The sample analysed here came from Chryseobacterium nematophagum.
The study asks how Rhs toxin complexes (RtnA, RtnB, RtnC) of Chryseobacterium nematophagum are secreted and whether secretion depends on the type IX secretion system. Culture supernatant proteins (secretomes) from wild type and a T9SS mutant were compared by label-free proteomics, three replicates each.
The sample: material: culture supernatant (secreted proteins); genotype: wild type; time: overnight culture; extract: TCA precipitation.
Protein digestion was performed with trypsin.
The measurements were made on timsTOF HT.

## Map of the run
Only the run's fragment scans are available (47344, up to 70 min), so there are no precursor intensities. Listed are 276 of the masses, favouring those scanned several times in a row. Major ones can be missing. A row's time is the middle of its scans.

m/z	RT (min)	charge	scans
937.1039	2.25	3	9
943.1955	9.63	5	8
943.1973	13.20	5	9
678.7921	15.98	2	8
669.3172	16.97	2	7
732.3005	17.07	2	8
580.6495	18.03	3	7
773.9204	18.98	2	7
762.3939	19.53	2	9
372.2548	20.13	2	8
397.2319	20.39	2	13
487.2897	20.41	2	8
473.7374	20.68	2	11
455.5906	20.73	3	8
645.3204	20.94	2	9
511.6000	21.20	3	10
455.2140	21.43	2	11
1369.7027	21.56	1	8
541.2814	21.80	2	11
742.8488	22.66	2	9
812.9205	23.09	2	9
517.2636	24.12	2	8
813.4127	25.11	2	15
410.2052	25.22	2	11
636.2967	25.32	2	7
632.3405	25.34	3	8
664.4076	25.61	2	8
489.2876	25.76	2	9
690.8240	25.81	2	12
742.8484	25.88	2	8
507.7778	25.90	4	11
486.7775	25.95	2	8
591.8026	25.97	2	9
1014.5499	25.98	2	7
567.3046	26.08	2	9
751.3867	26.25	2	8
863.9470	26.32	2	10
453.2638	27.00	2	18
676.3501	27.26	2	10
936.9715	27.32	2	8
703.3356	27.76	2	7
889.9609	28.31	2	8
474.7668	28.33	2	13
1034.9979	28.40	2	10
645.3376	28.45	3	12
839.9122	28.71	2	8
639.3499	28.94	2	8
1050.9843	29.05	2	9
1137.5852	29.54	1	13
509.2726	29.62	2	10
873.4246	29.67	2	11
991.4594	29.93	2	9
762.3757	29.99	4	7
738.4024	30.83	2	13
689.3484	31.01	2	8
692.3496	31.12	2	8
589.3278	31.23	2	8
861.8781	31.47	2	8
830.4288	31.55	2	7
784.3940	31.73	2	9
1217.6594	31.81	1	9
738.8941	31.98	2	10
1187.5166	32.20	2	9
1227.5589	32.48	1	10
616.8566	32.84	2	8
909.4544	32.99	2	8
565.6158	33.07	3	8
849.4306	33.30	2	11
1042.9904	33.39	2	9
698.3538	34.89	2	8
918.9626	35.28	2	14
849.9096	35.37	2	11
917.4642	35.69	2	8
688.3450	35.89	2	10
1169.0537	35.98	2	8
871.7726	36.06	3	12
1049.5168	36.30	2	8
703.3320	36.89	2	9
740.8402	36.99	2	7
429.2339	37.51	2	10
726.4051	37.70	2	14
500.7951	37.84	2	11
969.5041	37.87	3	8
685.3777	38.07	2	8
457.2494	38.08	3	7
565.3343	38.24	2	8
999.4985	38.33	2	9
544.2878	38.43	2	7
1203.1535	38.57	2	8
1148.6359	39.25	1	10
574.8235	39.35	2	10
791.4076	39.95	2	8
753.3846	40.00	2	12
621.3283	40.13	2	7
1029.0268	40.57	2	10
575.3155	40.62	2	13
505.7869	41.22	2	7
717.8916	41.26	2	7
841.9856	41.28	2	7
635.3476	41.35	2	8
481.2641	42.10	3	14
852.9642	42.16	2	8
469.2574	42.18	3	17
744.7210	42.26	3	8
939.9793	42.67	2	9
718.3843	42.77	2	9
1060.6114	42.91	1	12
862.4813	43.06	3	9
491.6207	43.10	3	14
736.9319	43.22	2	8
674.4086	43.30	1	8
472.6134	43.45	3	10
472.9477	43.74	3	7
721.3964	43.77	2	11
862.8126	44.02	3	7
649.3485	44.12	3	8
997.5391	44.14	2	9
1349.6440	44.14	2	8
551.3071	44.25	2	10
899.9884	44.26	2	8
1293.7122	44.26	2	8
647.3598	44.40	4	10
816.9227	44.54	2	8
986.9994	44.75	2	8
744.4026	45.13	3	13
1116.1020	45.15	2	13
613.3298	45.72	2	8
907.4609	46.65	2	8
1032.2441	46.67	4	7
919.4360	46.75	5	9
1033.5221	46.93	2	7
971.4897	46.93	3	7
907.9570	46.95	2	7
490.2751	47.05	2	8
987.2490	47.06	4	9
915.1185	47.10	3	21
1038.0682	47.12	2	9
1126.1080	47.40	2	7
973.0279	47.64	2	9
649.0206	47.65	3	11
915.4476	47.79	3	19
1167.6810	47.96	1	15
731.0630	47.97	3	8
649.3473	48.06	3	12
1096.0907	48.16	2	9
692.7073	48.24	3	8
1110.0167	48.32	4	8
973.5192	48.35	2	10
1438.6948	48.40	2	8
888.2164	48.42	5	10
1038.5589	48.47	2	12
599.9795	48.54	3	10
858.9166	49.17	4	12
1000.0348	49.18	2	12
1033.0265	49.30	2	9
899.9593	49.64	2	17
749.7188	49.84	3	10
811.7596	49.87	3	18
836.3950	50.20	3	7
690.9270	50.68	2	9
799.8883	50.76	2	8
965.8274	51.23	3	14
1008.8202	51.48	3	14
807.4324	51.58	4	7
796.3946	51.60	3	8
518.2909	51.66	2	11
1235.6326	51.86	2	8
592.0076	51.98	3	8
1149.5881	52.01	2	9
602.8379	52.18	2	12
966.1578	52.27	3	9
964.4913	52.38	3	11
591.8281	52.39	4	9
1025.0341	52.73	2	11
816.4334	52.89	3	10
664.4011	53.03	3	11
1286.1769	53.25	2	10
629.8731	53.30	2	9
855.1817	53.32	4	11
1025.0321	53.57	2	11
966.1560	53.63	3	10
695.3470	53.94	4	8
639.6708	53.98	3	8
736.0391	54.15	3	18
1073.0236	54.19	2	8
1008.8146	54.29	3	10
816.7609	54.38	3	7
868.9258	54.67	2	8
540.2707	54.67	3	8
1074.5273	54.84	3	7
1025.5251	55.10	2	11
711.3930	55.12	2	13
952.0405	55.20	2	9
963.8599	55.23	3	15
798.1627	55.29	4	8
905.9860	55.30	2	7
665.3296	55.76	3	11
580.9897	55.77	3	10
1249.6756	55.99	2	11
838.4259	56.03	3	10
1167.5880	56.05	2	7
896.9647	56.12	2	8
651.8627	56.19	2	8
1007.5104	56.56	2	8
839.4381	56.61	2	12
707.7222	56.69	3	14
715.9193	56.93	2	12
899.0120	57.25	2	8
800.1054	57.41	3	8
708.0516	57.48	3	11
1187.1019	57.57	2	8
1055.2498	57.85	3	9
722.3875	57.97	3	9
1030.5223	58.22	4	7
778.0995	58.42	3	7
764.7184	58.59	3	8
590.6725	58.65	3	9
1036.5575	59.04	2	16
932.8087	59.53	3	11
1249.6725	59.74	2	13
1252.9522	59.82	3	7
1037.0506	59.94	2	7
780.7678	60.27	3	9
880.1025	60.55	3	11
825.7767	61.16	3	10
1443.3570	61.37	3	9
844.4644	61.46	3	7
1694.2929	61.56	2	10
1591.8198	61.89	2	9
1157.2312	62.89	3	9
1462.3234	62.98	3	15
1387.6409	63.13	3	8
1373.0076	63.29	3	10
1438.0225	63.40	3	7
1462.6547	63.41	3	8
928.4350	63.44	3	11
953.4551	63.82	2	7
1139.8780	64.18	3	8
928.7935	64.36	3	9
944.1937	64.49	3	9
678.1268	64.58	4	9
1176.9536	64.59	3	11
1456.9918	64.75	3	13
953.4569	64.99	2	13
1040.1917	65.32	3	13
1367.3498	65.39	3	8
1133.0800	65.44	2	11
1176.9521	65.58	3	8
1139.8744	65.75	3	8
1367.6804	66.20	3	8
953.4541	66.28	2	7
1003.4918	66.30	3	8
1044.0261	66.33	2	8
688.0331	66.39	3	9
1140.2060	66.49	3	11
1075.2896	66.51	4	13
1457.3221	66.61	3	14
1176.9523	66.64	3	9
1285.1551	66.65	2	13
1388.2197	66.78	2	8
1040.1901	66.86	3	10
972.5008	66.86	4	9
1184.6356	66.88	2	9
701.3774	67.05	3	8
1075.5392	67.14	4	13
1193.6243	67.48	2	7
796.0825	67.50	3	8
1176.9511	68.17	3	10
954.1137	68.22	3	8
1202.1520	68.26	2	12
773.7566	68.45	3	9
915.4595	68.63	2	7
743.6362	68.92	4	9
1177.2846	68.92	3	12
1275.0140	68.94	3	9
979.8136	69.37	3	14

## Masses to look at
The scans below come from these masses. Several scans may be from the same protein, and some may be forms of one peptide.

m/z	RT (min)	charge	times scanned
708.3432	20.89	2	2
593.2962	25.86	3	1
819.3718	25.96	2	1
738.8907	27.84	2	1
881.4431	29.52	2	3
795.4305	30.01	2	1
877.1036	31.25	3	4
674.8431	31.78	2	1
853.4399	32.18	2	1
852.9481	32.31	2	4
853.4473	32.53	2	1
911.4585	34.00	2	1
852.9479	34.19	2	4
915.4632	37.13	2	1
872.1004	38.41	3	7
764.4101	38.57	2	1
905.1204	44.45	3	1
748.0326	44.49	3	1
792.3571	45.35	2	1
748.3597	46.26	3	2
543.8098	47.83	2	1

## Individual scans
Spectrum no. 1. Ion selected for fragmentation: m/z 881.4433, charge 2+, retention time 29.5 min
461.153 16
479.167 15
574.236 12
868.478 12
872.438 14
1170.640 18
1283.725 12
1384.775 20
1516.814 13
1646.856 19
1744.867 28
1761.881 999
Best candidate: DMMTISSKETLKSYK (high, 90%)
Protein: T9SS C-terminal target domain-containing protein (D1632_17685, A0A3M7L5X6)
Interpreted peaks:
- 461.153: b4-18
- 479.167: b4
- 574.236: b5-18
- 868.478: y7
- 872.438: parent-18^2
- 1170.640: y10
- 1283.725: y11
- 1384.775: y12
- 1646.856: y14
- 1761.881: parent

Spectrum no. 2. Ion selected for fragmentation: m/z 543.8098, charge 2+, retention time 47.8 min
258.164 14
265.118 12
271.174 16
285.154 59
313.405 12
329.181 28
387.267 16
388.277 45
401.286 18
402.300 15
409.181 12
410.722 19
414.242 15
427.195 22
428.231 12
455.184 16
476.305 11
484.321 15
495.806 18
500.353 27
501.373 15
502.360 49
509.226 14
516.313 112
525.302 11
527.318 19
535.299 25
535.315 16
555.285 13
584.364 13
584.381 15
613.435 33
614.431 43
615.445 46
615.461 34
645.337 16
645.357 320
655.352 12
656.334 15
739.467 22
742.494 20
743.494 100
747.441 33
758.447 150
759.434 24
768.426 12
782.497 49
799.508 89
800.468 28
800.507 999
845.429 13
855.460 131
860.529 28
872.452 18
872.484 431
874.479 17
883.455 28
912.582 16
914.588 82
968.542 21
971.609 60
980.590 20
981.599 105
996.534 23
Best candidate: TLNLEDIIR (very high, 99%)
Protein: Glutamate--tRNA ligase (gltX, A0A3M7L6E8)
Interpreted peaks:
- 271.174: y2-17
- 329.181: b3
- 401.286: y3
- 428.231: y7-17^2
- 516.313: y4
- 535.299: parent-17^2
- 645.357: y5
- 758.447: y6
- 855.460: y7-17
- 872.484: y7
- 968.542: y8-17

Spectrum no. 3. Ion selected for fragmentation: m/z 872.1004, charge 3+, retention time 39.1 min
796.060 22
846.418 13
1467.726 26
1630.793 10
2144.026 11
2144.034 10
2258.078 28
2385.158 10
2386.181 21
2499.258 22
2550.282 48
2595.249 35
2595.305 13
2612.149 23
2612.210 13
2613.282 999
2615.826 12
Best candidate: NLKNDAVDIYPSQVKDM[Oxidation]MTISSK via the M+1 peak (low, 45%); else N[Deamidated]LKNDAVDIYPSQVKDM[Oxidation]MTISSK (very low, 20%); else N[Deamidated]LKNDAVDIYPSQVKDMM[Oxidation]TISSK (very low, 15%)
Protein: T9SS C-terminal target domain-containing protein (D1632_17685, A0A3M7L5X6), if the peptide is right
Interpreted peaks under the best match:
- 796.060: y21^3
- 1467.726: y13
- 1630.793: y14
- 2144.026: y19
- 2258.078: y20
- 2386.181: y21
- 2499.258: y22

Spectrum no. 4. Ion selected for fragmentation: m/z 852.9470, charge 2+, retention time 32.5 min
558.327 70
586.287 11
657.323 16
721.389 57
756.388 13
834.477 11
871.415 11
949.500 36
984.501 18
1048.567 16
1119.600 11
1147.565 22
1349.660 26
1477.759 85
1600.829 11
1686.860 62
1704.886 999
Best candidate: NLKN[Deamidated]DAVDIYPSQVK (high, 95%)
Protein: T9SS C-terminal target domain-containing protein (D1632_17685, A0A3M7L5X6)
Interpreted peaks:
- 558.327: y5
- 586.287: b5
- 657.323: b6
- 721.389: y6
- 756.388: b7
- 834.477: y7
- 871.415: b8
- 949.500: y8
- 984.501: b9
- 1048.567: y9
- 1119.600: y10
- 1147.565: b10
- 1349.660: y12
- 1477.759: y13
- 1704.886: parent

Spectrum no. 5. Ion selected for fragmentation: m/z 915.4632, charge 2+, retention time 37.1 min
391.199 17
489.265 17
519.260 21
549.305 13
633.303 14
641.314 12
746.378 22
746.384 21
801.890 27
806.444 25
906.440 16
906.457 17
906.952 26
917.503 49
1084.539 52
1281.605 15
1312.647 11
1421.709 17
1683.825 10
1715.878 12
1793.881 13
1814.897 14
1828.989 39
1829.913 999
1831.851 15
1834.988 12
Best candidate: NLYQNIYDKETMIGK (very high, 99%)
Protein: Uncharacterized protein (D1632_16755, A0A3M7L7H2)
Interpreted peaks:
- 391.199: b3
- 519.260: b4
- 549.305: y5
- 633.303: b5
- 641.314: b10^2
- 746.384: b6
- 801.890: y13^2
- 806.444: y7
- 906.457: parent-18^2
- 906.952: parent-17^2
- 1084.539: y9
- 1281.605: b10
- 1421.709: y12-18
- 1683.825: b14
- 1715.878: y14
- 1829.913: parent

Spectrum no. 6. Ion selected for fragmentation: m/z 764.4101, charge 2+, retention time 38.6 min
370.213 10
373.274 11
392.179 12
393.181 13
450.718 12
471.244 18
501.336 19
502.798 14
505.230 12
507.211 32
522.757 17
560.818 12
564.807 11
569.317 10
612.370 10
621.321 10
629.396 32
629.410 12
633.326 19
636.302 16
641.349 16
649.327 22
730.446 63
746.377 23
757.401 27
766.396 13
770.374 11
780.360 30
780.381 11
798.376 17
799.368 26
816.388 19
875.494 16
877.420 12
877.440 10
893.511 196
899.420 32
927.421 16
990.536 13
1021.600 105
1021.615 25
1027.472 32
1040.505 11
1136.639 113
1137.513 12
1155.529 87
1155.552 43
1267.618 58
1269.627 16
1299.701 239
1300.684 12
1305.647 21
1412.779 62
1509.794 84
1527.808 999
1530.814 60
Best candidate: DIYDKYTQQILK (very high, 99%)
Protein: Glutamate--tRNA ligase (gltX, A0A3M7L6E8)
Interpreted peaks:
- 373.274: y3
- 392.179: b3
- 501.336: y4
- 502.798: y8-17^2
- 505.230: b8-18^2
- 507.211: b4
- 612.370: y5-17
- 629.396: y5
- 641.349: y10-18^2
- 730.446: y6
- 770.374: a6
- 780.360: b6-18
- 798.376: b6
- 875.494: y7-18
- 893.511: y7
- 899.420: b7
- 1021.600: y8
- 1027.472: b8
- 1136.639: y9
- 1137.513: b9-18
- 1155.529: b9
- 1299.701: y10
- 1412.779: y11
- 1527.808: parent

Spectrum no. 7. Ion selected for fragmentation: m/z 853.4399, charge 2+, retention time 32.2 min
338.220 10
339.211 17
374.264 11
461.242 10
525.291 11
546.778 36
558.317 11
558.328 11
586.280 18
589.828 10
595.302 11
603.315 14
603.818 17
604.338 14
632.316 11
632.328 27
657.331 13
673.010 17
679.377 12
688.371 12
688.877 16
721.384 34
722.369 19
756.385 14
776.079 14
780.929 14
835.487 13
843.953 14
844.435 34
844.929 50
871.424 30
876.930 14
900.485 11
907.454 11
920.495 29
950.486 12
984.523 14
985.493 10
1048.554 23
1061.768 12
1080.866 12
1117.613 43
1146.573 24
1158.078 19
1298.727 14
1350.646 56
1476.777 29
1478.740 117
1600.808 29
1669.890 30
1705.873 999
Relative to scan 4, this peptide measures about 0.99 Da heavier. Recurring here: that scan's b5, b6, b7 and b8. Shifted by that mass: scan 4's y6 to 722.369, y8 to 950.486, y12 to 1350.646, y13 to 1478.740.
Best candidate: NLKN[Deamidated]DAVDIYPSQ[Deamidated]VK (high, 95%)
Protein: T9SS C-terminal target domain-containing protein (D1632_17685, A0A3M7L5X6)
Interpreted peaks:
- 338.220: b3-18
- 586.280: b5
- 657.331: b6
- 722.369: y6
- 756.385: b7
- 844.435: parent-18^2
- 844.929: parent-17^2
- 871.424: b8
- 950.486: y8
- 1350.646: y12
- 1478.740: y13
- 1705.873: parent

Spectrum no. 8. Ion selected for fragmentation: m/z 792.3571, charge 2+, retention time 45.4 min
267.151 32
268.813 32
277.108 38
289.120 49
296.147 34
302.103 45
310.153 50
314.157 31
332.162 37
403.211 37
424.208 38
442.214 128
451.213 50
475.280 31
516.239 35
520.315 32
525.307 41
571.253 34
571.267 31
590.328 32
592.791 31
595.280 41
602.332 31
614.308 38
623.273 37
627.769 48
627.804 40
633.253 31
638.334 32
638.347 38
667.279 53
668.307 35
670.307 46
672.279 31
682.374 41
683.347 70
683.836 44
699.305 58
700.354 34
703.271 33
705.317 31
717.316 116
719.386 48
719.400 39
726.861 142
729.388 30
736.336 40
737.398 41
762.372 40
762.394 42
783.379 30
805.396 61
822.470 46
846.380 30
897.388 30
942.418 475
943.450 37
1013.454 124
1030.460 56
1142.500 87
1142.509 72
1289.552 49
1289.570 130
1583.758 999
Best candidate: FFFEAPQYYDEK (very high, 99%)
Protein: Glutamate--tRNA ligase (gltX, A0A3M7L6E8)
Interpreted peaks:
- 267.151: a2
- 424.208: b3-18
- 442.214: b3
- 571.253: b4
- 699.305: y5-18
- 717.316: y5
- 942.418: y7
- 1013.454: y8
- 1030.460: b8
- 1142.500: y9
- 1289.570: y10

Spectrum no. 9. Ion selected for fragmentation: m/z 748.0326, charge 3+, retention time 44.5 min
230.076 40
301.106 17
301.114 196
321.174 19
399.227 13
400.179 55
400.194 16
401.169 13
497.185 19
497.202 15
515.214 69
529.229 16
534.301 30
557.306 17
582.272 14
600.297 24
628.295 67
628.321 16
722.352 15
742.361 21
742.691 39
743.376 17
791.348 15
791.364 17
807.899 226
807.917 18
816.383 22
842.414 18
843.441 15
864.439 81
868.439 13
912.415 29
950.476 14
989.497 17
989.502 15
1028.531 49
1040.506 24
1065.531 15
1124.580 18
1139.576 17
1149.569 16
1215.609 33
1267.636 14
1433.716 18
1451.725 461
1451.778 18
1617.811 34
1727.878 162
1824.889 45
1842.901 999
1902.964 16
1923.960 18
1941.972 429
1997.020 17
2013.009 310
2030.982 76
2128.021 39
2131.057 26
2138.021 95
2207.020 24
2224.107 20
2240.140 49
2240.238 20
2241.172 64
Best candidate: NDAVDIYPSQVKDMMTISSK (very high, 99%)
Protein: T9SS C-terminal target domain-containing protein (D1632_17685, A0A3M7L5X6)
Interpreted peaks:
- 230.076: b2
- 301.114: b3
- 321.174: y3
- 399.227: internal AVDI
- 400.179: b4
- 401.169: internal DAVD
- 497.202: b5-18
- 515.214: b5
- 600.297: a6
- 628.295: b6
- 742.361: parent-17^3
- 742.691: parent-17^3 isotope
- 791.364: b7
- 807.899: y14^2
- 864.439: y15^2
- 912.415: y8
- 1040.506: y9
- 1139.576: y10
- 1267.636: y11
- 1433.716: y13-18
- 1451.725: y13
- 1727.878: y15
- 1824.889: y16-18
- 1842.901: y16
- 1923.960: y17-18
- 1941.972: y17
- 2013.009: y18
- 2128.021: y19

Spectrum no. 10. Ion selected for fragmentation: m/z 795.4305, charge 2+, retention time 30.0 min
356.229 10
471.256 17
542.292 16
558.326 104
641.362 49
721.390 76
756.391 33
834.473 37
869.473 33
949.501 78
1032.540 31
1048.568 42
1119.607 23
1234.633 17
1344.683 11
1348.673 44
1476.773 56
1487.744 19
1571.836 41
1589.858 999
Relative to scan 4, the neutral mass is about 115.03 Da lighter. Shared peaks include scan 4's y5, y6, y7, y8, y9 and y10. Shifted by that mass: that scan's b5 to 471.256 (b4 here), b6 to 542.292 (b5 here), b7 to 641.362 (b6 here), b8 to 756.391 (b7 here), b9 to 869.473 (b8 here).
Best candidate: LKNDAVDIYPSQVK (very high, 99%)
Protein: T9SS C-terminal target domain-containing protein (D1632_17685, A0A3M7L5X6)
Interpreted peaks:
- 356.229: b3
- 471.256: b4
- 542.292: b5
- 558.326: y5
- 641.362: b6
- 721.390: y6
- 756.391: b7
- 834.473: y7
- 869.473: b8
- 949.501: y8
- 1032.540: b9
- 1048.568: y9
- 1119.607: y10
- 1234.633: y11
- 1344.683: b12
- 1348.673: y12
- 1476.773: y13
- 1589.858: parent

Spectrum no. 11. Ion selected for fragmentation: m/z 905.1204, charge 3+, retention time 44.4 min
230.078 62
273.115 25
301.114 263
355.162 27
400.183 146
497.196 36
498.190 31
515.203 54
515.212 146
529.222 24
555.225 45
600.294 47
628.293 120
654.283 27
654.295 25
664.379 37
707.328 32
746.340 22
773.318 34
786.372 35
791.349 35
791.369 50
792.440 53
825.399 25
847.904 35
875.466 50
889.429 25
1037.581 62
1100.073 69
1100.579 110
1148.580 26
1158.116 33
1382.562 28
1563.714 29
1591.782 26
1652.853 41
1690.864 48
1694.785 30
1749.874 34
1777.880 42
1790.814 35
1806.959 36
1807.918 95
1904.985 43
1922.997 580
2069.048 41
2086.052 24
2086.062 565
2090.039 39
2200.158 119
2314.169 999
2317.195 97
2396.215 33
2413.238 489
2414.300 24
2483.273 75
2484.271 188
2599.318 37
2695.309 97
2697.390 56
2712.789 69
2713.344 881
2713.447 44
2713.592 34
Against scan 9, this peptide measures about 471.26 Da heavier. The peaks in common include that scan's b2, b3, b4, b5, b6 and b7. Shifted by that mass, divided by the ion's charge: scan 9's y3 to 792.440 (y7 here), y13 to 1922.997 (y17 here), y15^2 to 1100.073 (y19^2 here), y16 to 2314.169 (y20 here), y17 to 2413.238 (y21 here).
Best candidate: NDAVDIYPSQVKDMMTISSKETLK (high, 90%)
Protein: T9SS C-terminal target domain-containing protein (D1632_17685, A0A3M7L5X6)
Interpreted peaks:
- 230.078: b2
- 273.115: a3
- 301.114: b3
- 400.183: b4
- 497.196: b5-18
- 498.190: b5-17
- 515.212: b5
- 600.294: a6
- 628.293: b6
- 791.349: b7
- 792.440: y7
- 1100.073: y19^2
- 1100.579: y19^2 isotope
- 1148.580: y20-18^2
- 1790.814: b16-18
- 1807.918: y16-18
- 1904.985: y17-18
- 1922.997: y17
- 2069.048: y18-17
- 2086.052: y18
- 2314.169: y20
- 2396.215: y21-17
- 2413.238: y21
- 2484.271: y22
- 2599.318: y23
- 2713.344: parent

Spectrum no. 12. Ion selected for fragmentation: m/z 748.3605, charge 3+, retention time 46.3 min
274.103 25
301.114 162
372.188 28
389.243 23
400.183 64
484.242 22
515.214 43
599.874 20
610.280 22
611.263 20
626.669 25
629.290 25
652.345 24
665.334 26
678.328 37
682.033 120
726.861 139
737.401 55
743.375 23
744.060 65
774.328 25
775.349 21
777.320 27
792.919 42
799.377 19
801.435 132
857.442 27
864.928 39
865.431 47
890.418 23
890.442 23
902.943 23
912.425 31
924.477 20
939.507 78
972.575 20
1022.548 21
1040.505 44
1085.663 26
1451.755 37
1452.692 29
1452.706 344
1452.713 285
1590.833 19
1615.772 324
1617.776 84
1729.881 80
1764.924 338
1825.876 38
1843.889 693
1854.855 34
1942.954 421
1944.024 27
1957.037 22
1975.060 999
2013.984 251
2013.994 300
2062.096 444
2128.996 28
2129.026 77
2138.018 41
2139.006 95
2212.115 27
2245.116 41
Compared with scan 9, the neutral mass is about 0.98 Da heavier. The peaks in common include that scan's b3, b4, b5, y8 and y9. Moved by the same mass, divided by the ion's charge: scan 9's y13 to 1452.706, y15^2 to 864.928, y16 to 1843.889, y17 to 1942.954, y18 to 2013.984.
Best candidate: NDAVDIYPSQ[Deamidated]VKDMMTISSK (high, 95%)
Protein: T9SS C-terminal target domain-containing protein (D1632_17685, A0A3M7L5X6)
Interpreted peaks:
- 301.114: b3
- 372.188: a4
- 400.183: b4
- 515.214: b5
- 610.280: b6-18
- 611.263: b6-17
- 678.328: y12^2
- 726.861: y13^2
- 774.328: b7-17
- 799.377: y14-18^2
- 864.928: y15^2
- 865.431: y15^2 isotope
- 912.425: y8
- 1040.505: y9
- 1452.706: y13
- 1615.772: y14
- 1825.876: y16-18
- 1843.889: y16
- 1942.954: y17
- 2013.984: y18
- 2129.026: y19

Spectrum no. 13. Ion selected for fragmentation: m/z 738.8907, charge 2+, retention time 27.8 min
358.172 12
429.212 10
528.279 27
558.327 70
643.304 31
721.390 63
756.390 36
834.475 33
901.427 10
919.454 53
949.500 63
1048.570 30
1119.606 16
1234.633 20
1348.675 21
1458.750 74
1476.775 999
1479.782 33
Against scan 10, this peptide measures about 113.08 Da lighter. Recurring here: scan 10's y5, y6, y7, y8, y9, y10, y11 and y12. Moved by the same mass: that scan's b4 to 358.172 (b3 here), b5 to 429.212 (b4 here), b6 to 528.279 (b5 here), b7 to 643.304 (b6 here), b8 to 756.390 (b7 here).
Best candidate: KNDAVDIYPSQVK (very high, 99%)
Protein: T9SS C-terminal target domain-containing protein (D1632_17685, A0A3M7L5X6)
Interpreted peaks:
- 358.172: b3
- 429.212: b4
- 528.279: b5
- 558.327: y5
- 643.304: b6
- 721.390: y6
- 756.390: b7
- 834.475: y7
- 919.454: b8
- 949.500: y8
- 1048.570: y9
- 1119.606: y10
- 1234.633: y11
- 1348.675: y12
- 1476.775: parent

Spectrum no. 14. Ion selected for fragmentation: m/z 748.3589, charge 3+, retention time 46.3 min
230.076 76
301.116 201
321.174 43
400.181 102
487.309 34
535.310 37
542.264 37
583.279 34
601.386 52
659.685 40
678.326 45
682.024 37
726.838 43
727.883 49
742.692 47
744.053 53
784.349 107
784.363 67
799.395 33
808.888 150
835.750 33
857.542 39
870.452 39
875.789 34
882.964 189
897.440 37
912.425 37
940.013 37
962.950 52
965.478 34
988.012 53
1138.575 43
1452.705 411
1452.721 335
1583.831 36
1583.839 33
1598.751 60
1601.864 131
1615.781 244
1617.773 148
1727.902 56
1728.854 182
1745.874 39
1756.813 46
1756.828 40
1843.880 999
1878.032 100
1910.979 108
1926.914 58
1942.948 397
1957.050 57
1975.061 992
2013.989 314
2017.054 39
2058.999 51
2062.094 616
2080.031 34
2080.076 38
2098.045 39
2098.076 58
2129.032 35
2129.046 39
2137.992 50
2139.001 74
The same precursor as scan 12 and at about the same time. Recurring here: that scan's y8, y12^2, y13, y14, y16, y17, y18 and y19.
Best candidate: NDAVDIYPSQ[Deamidated]VKDMMTISSK (high, 90%)
Protein: T9SS C-terminal target domain-containing protein (D1632_17685, A0A3M7L5X6)
Interpreted peaks:
- 230.076: b2
- 301.116: b3
- 321.174: y3
- 400.181: b4
- 535.310: y5
- 678.326: y12^2
- 742.692: parent-17^3
- 799.395: y14-18^2
- 912.425: y8
- 1452.705: y13
- 1598.751: y14-17
- 1615.781: y14
- 1728.854: y15
- 1843.880: y16
- 1942.948: y17
- 2013.989: y18
- 2129.032: y19

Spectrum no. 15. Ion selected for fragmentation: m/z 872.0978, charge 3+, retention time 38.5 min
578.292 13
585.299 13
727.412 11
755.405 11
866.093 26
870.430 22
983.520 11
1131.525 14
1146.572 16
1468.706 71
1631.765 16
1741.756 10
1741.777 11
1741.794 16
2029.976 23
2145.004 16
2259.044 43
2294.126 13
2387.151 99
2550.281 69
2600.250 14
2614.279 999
Best candidate: NLKNDAVDIYPSQ[Deamidated]VKDM[Oxidation]MTISSK (low, 45%); else NLKNDAVDIYPSQ[Deamidated]VKDMM[Oxidation]TISSK (low, 40%)
Protein: T9SS C-terminal target domain-containing protein (D1632_17685, A0A3M7L5X6)
Interpreted peaks under the best match:
- 578.292: y10^2
- 585.299: b5
- 727.412: a7
- 755.405: b7
- 866.093: parent-18^3
- 870.430: b8
- 983.520: b9
- 1146.572: b10
- 1468.706: y13
- 1631.765: y14
- 2029.976: y18
- 2145.004: y19
- 2259.044: y20
- 2294.126: b20
- 2387.151: y21
- 2614.279: parent

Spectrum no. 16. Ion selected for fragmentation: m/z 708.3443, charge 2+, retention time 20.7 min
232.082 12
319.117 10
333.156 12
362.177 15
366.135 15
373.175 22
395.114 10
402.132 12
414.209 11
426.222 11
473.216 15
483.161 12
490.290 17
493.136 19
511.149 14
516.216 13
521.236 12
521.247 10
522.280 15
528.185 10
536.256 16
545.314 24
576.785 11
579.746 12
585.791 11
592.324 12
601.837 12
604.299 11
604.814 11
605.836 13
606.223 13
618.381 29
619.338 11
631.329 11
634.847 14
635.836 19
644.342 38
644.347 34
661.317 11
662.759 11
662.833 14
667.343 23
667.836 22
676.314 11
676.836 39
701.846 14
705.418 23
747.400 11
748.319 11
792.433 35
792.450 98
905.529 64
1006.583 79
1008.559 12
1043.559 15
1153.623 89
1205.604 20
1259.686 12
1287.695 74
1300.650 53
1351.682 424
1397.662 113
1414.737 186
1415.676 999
Best candidate: DM[Oxidation]M[Oxidation]TISSKETLK (very high, 99%)
Protein: T9SS C-terminal target domain-containing protein (D1632_17685, A0A3M7L5X6)
Interpreted peaks:
- 483.161: a4
- 490.290: y4
- 493.136: b4-18
- 511.149: b4
- 606.223: b5-18
- 618.381: y5
- 705.418: y6
- 792.450: y7
- 905.529: y8
- 1006.583: y9
- 1153.623: y10
- 1300.650: y11
- 1415.676: parent

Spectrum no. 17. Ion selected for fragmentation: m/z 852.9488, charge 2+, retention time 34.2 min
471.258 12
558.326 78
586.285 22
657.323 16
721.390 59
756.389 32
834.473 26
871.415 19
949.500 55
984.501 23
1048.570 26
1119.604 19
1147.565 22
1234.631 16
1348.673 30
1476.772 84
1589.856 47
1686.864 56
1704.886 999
Same precursor as scan 4, but 2 min later. A modification may sit on another residue here, which would move the fragments between the two sites. Shared peaks include that scan's b9, b10, y5, y6, y7, y8, y9 and y10.
Best candidate: N[Deamidated]LKNDAVDIYPSQVK (very high, 98%)
Protein: T9SS C-terminal target domain-containing protein (D1632_17685, A0A3M7L5X6)
Interpreted peaks:
- 471.258: b4
- 558.326: y5
- 586.285: b5
- 657.323: b6
- 721.390: y6
- 756.389: b7
- 834.473: y7
- 871.415: b8
- 949.500: y8
- 984.501: b9
- 1048.570: y9
- 1119.604: y10
- 1147.565: b10
- 1234.631: y11
- 1348.673: y12
- 1476.772: y13
- 1589.856: y14
- 1704.886: parent

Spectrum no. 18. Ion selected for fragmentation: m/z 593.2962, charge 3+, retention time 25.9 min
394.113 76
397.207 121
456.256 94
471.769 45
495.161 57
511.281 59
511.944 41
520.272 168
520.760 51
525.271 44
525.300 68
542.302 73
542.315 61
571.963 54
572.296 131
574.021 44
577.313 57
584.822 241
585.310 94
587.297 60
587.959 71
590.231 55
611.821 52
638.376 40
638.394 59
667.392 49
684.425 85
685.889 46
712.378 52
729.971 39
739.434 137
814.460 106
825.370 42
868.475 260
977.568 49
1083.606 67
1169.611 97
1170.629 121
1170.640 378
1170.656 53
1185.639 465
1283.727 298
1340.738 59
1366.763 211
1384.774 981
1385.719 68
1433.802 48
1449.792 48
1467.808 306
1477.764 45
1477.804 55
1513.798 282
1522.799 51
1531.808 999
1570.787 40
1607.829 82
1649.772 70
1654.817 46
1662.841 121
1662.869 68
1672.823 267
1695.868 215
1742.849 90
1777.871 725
Compared with scan 1, the neutral mass is about 15.99 Da heavier. Recurring here: scan 1's y7, y10, y11 and y12. Shifted by that mass: scan 1's b4 to 495.161, y14 to 1662.841.
Best candidate: DMM[Oxidation]TISSKETLKSYK (moderate, 75%); else DM[Oxidation]MTISSKETLKSYK (very low, 25%)
Protein: T9SS C-terminal target domain-containing protein (D1632_17685, A0A3M7L5X6)
Interpreted peaks under the best match:
- 394.113: b3
- 397.207: y3
- 495.161: b4
- 525.300: y4
- 542.302: y9^2
- 571.963: parent-64^3
- 577.313: y10-17^2
- 587.297: parent-18^3
- 590.231: b5-18
- 638.394: y5
- 739.434: y6
- 868.475: y7
- 1083.606: y9
- 1170.640: y10
- 1283.727: y11
- 1366.763: y12-18
- 1384.774: y12
- 1467.808: y13-64
- 1513.798: y13-18
- 1531.808: y13
- 1662.841: y14
- 1777.871: parent

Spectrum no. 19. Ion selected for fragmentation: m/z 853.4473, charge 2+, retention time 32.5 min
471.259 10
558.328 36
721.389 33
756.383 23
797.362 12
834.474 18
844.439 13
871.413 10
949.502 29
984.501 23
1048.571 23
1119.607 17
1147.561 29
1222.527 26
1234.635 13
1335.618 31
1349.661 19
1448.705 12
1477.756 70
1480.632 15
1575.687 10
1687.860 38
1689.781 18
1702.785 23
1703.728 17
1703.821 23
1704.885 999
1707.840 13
Best candidate: N[Deamidated]LKNDAVDIYPSQVK via the M+1 peak (high, 90%)
Protein: T9SS C-terminal target domain-containing protein (D1632_17685, A0A3M7L5X6)
Interpreted peaks:
- 471.259: b4
- 558.328: y5
- 721.389: y6
- 756.383: b7
- 834.474: y7
- 844.439: parent-17^2
- 871.413: b8
- 949.502: y8
- 984.501: b9
- 1048.571: y9
- 1119.607: y10
- 1147.561: b10
- 1234.635: y11
- 1704.885: parent

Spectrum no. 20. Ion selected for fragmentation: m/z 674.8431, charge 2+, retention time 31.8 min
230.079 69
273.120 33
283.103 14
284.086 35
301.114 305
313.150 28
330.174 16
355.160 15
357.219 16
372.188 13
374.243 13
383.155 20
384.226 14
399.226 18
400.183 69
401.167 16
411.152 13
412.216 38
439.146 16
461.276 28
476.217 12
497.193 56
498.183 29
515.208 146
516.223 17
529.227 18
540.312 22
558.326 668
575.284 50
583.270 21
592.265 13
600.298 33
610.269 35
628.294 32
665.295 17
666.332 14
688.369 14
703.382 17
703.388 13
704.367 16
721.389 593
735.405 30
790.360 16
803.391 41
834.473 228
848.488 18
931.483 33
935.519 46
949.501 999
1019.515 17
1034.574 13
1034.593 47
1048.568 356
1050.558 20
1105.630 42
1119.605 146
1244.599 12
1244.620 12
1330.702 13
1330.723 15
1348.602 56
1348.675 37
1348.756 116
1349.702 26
Compared with scan 13, the neutral mass is about 128.10 Da lighter. The peaks in common include scan 13's y5, y6, y7, y8, y9 and y10. Shifted by that mass: that scan's b3 to 230.079 (b2 here), b4 to 301.114 (b3 here), b5 to 400.183 (b4 here), b6 to 515.208 (b5 here), b7 to 628.294 (b6 here).
Best candidate: NDAVDIYPSQVK (very high, 99%)
Protein: T9SS C-terminal target domain-containing protein (D1632_17685, A0A3M7L5X6)
Interpreted peaks:
- 230.079: b2
- 273.120: a3
- 283.103: b3-18
- 284.086: b3-17
- 301.114: b3
- 313.150: internal PSQ
- 372.188: a4
- 374.243: y3
- 383.155: b4-17
- 399.226: internal AVDI
- 400.183: b4
- 401.167: internal DAVD
- 412.216: internal PSQV
- 461.276: y4
- 476.217: internal YPSQ
- 498.183: b5-17
- 515.208: b5
- 540.312: y5-18
- 558.326: y5
- 600.298: a6
- 628.294: b6
- 666.332: parent-17^2
- 703.382: y6-18
- 704.367: y6-17
- 721.389: y6
- 834.473: y7
- 931.483: y8-18
- 949.501: y8
- 1048.568: y9
- 1119.605: y10
- 1348.675: parent
Apparently also in the isolation window: DKAVSIYLNPTK [z=2] - y6 735.405, y7 848.488, y8 935.519, y9 1034.593, y10 1105.630

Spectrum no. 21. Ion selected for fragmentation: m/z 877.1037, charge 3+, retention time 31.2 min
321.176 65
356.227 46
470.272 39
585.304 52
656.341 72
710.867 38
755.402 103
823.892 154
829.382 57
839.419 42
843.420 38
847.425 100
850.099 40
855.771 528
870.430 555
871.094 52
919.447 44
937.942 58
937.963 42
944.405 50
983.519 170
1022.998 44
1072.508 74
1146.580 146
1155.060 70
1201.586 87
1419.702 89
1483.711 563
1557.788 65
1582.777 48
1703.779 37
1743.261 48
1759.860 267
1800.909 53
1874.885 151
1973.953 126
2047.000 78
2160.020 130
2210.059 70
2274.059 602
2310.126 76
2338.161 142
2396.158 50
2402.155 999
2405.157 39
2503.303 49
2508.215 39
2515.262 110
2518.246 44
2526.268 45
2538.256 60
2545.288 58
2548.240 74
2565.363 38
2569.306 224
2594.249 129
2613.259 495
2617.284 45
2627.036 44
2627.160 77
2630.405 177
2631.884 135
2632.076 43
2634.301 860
Best candidate: NLKNDAVDIYPSQVKDM[Oxidation]M[Oxidation]TISSK (very high, 99%)
Protein: T9SS C-terminal target domain-containing protein (D1632_17685, A0A3M7L5X6)
Interpreted peaks:
- 321.176: y3
- 356.227: b3
- 470.272: b4
- 585.304: b5
- 656.341: b6
- 755.402: b7
- 823.892: y14^2
- 829.382: y7
- 855.771: parent-64^3
- 870.430: b8
- 871.094: parent-18^3
- 937.942: y16^2
- 944.405: y8
- 983.519: b9
- 1022.998: y18^2
- 1072.508: y9
- 1146.580: b10
- 1155.060: b20^2
- 1201.586: y21^2
- 1483.711: y13
- 1557.788: b14
- 1582.777: y14-64
- 1759.860: y15
- 1800.909: b16
- 1874.885: y16
- 1973.953: y17
- 2160.020: y19
- 2210.059: y20-64
- 2274.059: y20
- 2338.161: y21-64
- 2396.158: b21
- 2402.155: y21

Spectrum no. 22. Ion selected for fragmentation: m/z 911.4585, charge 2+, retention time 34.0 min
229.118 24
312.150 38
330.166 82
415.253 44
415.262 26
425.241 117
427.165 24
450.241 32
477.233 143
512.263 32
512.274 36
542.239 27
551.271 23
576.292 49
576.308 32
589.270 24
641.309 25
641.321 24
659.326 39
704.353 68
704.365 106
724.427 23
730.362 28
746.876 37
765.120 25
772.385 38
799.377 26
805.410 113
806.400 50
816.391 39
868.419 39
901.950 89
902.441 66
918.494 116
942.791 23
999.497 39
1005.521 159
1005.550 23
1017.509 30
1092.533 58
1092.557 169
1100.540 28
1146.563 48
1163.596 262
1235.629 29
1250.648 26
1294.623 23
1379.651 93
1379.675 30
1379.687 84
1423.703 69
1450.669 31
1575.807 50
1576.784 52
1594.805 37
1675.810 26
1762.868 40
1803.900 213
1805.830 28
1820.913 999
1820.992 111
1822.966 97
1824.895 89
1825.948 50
Best candidate: VETISEASSLTQVENSK (very high, 99%)
Protein: Uncharacterized protein (D1632_16755, A0A3M7L7H2)
Interpreted peaks:
- 229.118: b2
- 312.150: b3-18
- 330.166: b3
- 425.241: b4-18
- 477.233: y4
- 512.274: b5-18
- 576.292: y5
- 641.309: b6-18
- 659.326: b6
- 704.353: y6
- 730.362: b7
- 746.876: y14^2
- 799.377: b8-18
- 805.410: y7
- 902.441: parent-18^2
- 918.494: y8
- 999.497: b10-18
- 1005.521: y9
- 1017.509: b10
- 1092.557: y10
- 1100.540: b11-18
- 1146.563: y11-17
- 1163.596: y11
- 1379.675: y13
- 1575.807: y15-18
- 1576.784: y15-17
- 1675.810: b16

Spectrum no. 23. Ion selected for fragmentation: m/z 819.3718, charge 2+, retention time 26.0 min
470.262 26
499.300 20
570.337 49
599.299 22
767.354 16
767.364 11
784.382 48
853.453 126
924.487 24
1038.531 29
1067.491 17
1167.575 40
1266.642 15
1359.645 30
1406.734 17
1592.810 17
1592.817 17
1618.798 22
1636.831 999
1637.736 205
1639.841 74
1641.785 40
Best candidate: YDYKENSALYDEK (low, 60%)
Protein: Uncharacterized protein (D1632_16755, A0A3M7L7H2), if the peptide is right
Interpreted peaks:
- 1359.645: y11
- 1637.736: parent

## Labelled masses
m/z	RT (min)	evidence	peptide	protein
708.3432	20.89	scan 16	DM[Oxidation]M[Oxidation]TISSKETLK	T9SS C-terminal target domain-containing protein (A0A3M7L5X6)
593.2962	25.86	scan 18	DMM[Oxidation]TISSKETLKSYK (site uncertain)	T9SS C-terminal target domain-containing protein (A0A3M7L5X6)
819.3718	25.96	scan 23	YDYKENSALYDEK (uncertain)	Uncharacterized protein (A0A3M7L7H2), if the peptide is right
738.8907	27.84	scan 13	KNDAVDIYPSQVK	T9SS C-terminal target domain-containing protein (A0A3M7L5X6)
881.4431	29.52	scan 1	DMMTISSKETLKSYK	T9SS C-terminal target domain-containing protein (A0A3M7L5X6)
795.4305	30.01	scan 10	LKNDAVDIYPSQVK	T9SS C-terminal target domain-containing protein (A0A3M7L5X6)
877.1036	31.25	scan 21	NLKNDAVDIYPSQVKDM[Oxidation]M[Oxidation]TISSK	T9SS C-terminal target domain-containing protein (A0A3M7L5X6)
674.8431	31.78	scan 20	NDAVDIYPSQVK	T9SS C-terminal target domain-containing protein (A0A3M7L5X6)
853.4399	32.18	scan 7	NLKN[Deamidated]DAVDIYPSQ[Deamidated]VK	T9SS C-terminal target domain-containing protein (A0A3M7L5X6)
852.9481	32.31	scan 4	NLKN[Deamidated]DAVDIYPSQVK	T9SS C-terminal target domain-containing protein (A0A3M7L5X6)
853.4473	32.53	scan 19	N[Deamidated]LKNDAVDIYPSQVK via the M+1 peak	T9SS C-terminal target domain-containing protein (A0A3M7L5X6)
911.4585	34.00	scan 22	VETISEASSLTQVENSK	Uncharacterized protein (A0A3M7L7H2)
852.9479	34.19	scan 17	N[Deamidated]LKNDAVDIYPSQVK	T9SS C-terminal target domain-containing protein (A0A3M7L5X6)
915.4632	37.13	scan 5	NLYQNIYDKETMIGK	Uncharacterized protein (A0A3M7L7H2)
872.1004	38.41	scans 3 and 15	NLKNDAVDIYPSQVKDM[Oxidation]MTISSK via the M+1 peak (only a guess)	T9SS C-terminal target domain-containing protein (A0A3M7L5X6), if the peptide is right
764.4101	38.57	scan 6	DIYDKYTQQILK	gltX
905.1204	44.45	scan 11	NDAVDIYPSQVKDMMTISSKETLK	T9SS C-terminal target domain-containing protein (A0A3M7L5X6)
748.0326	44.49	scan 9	NDAVDIYPSQVKDMMTISSK	T9SS C-terminal target domain-containing protein (A0A3M7L5X6)
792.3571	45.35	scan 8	FFFEAPQYYDEK	gltX
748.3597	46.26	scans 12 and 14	NDAVDIYPSQ[Deamidated]VKDMMTISSK	T9SS C-terminal target domain-containing protein (A0A3M7L5X6)
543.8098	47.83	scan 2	TLNLEDIIR	gltX

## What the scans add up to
- Scans 1, 4, 7, 9, 10, 11, 12, 13, 14, 15, 16, 17, 18, 19, 20 and 21: 9 peptides of T9SS C-terminal target domain-containing protein (D1632_17685, A0A3M7L5X6). These scans cover residues 200-229 of its 278 residues. Scan 3 may belong here too.
- Scans 2, 6 and 8: 3 peptides of Glutamate--tRNA ligase (gltX, A0A3M7L6E8). These scans cover residues 89-100, 170-178 and 473-484 of its 578 residues.
- Scans 5 and 22: 2 peptides of Uncharacterized protein (D1632_16755, A0A3M7L7H2). These scans cover residues 58-89 of its 180 residues. Scan 23 may belong here too.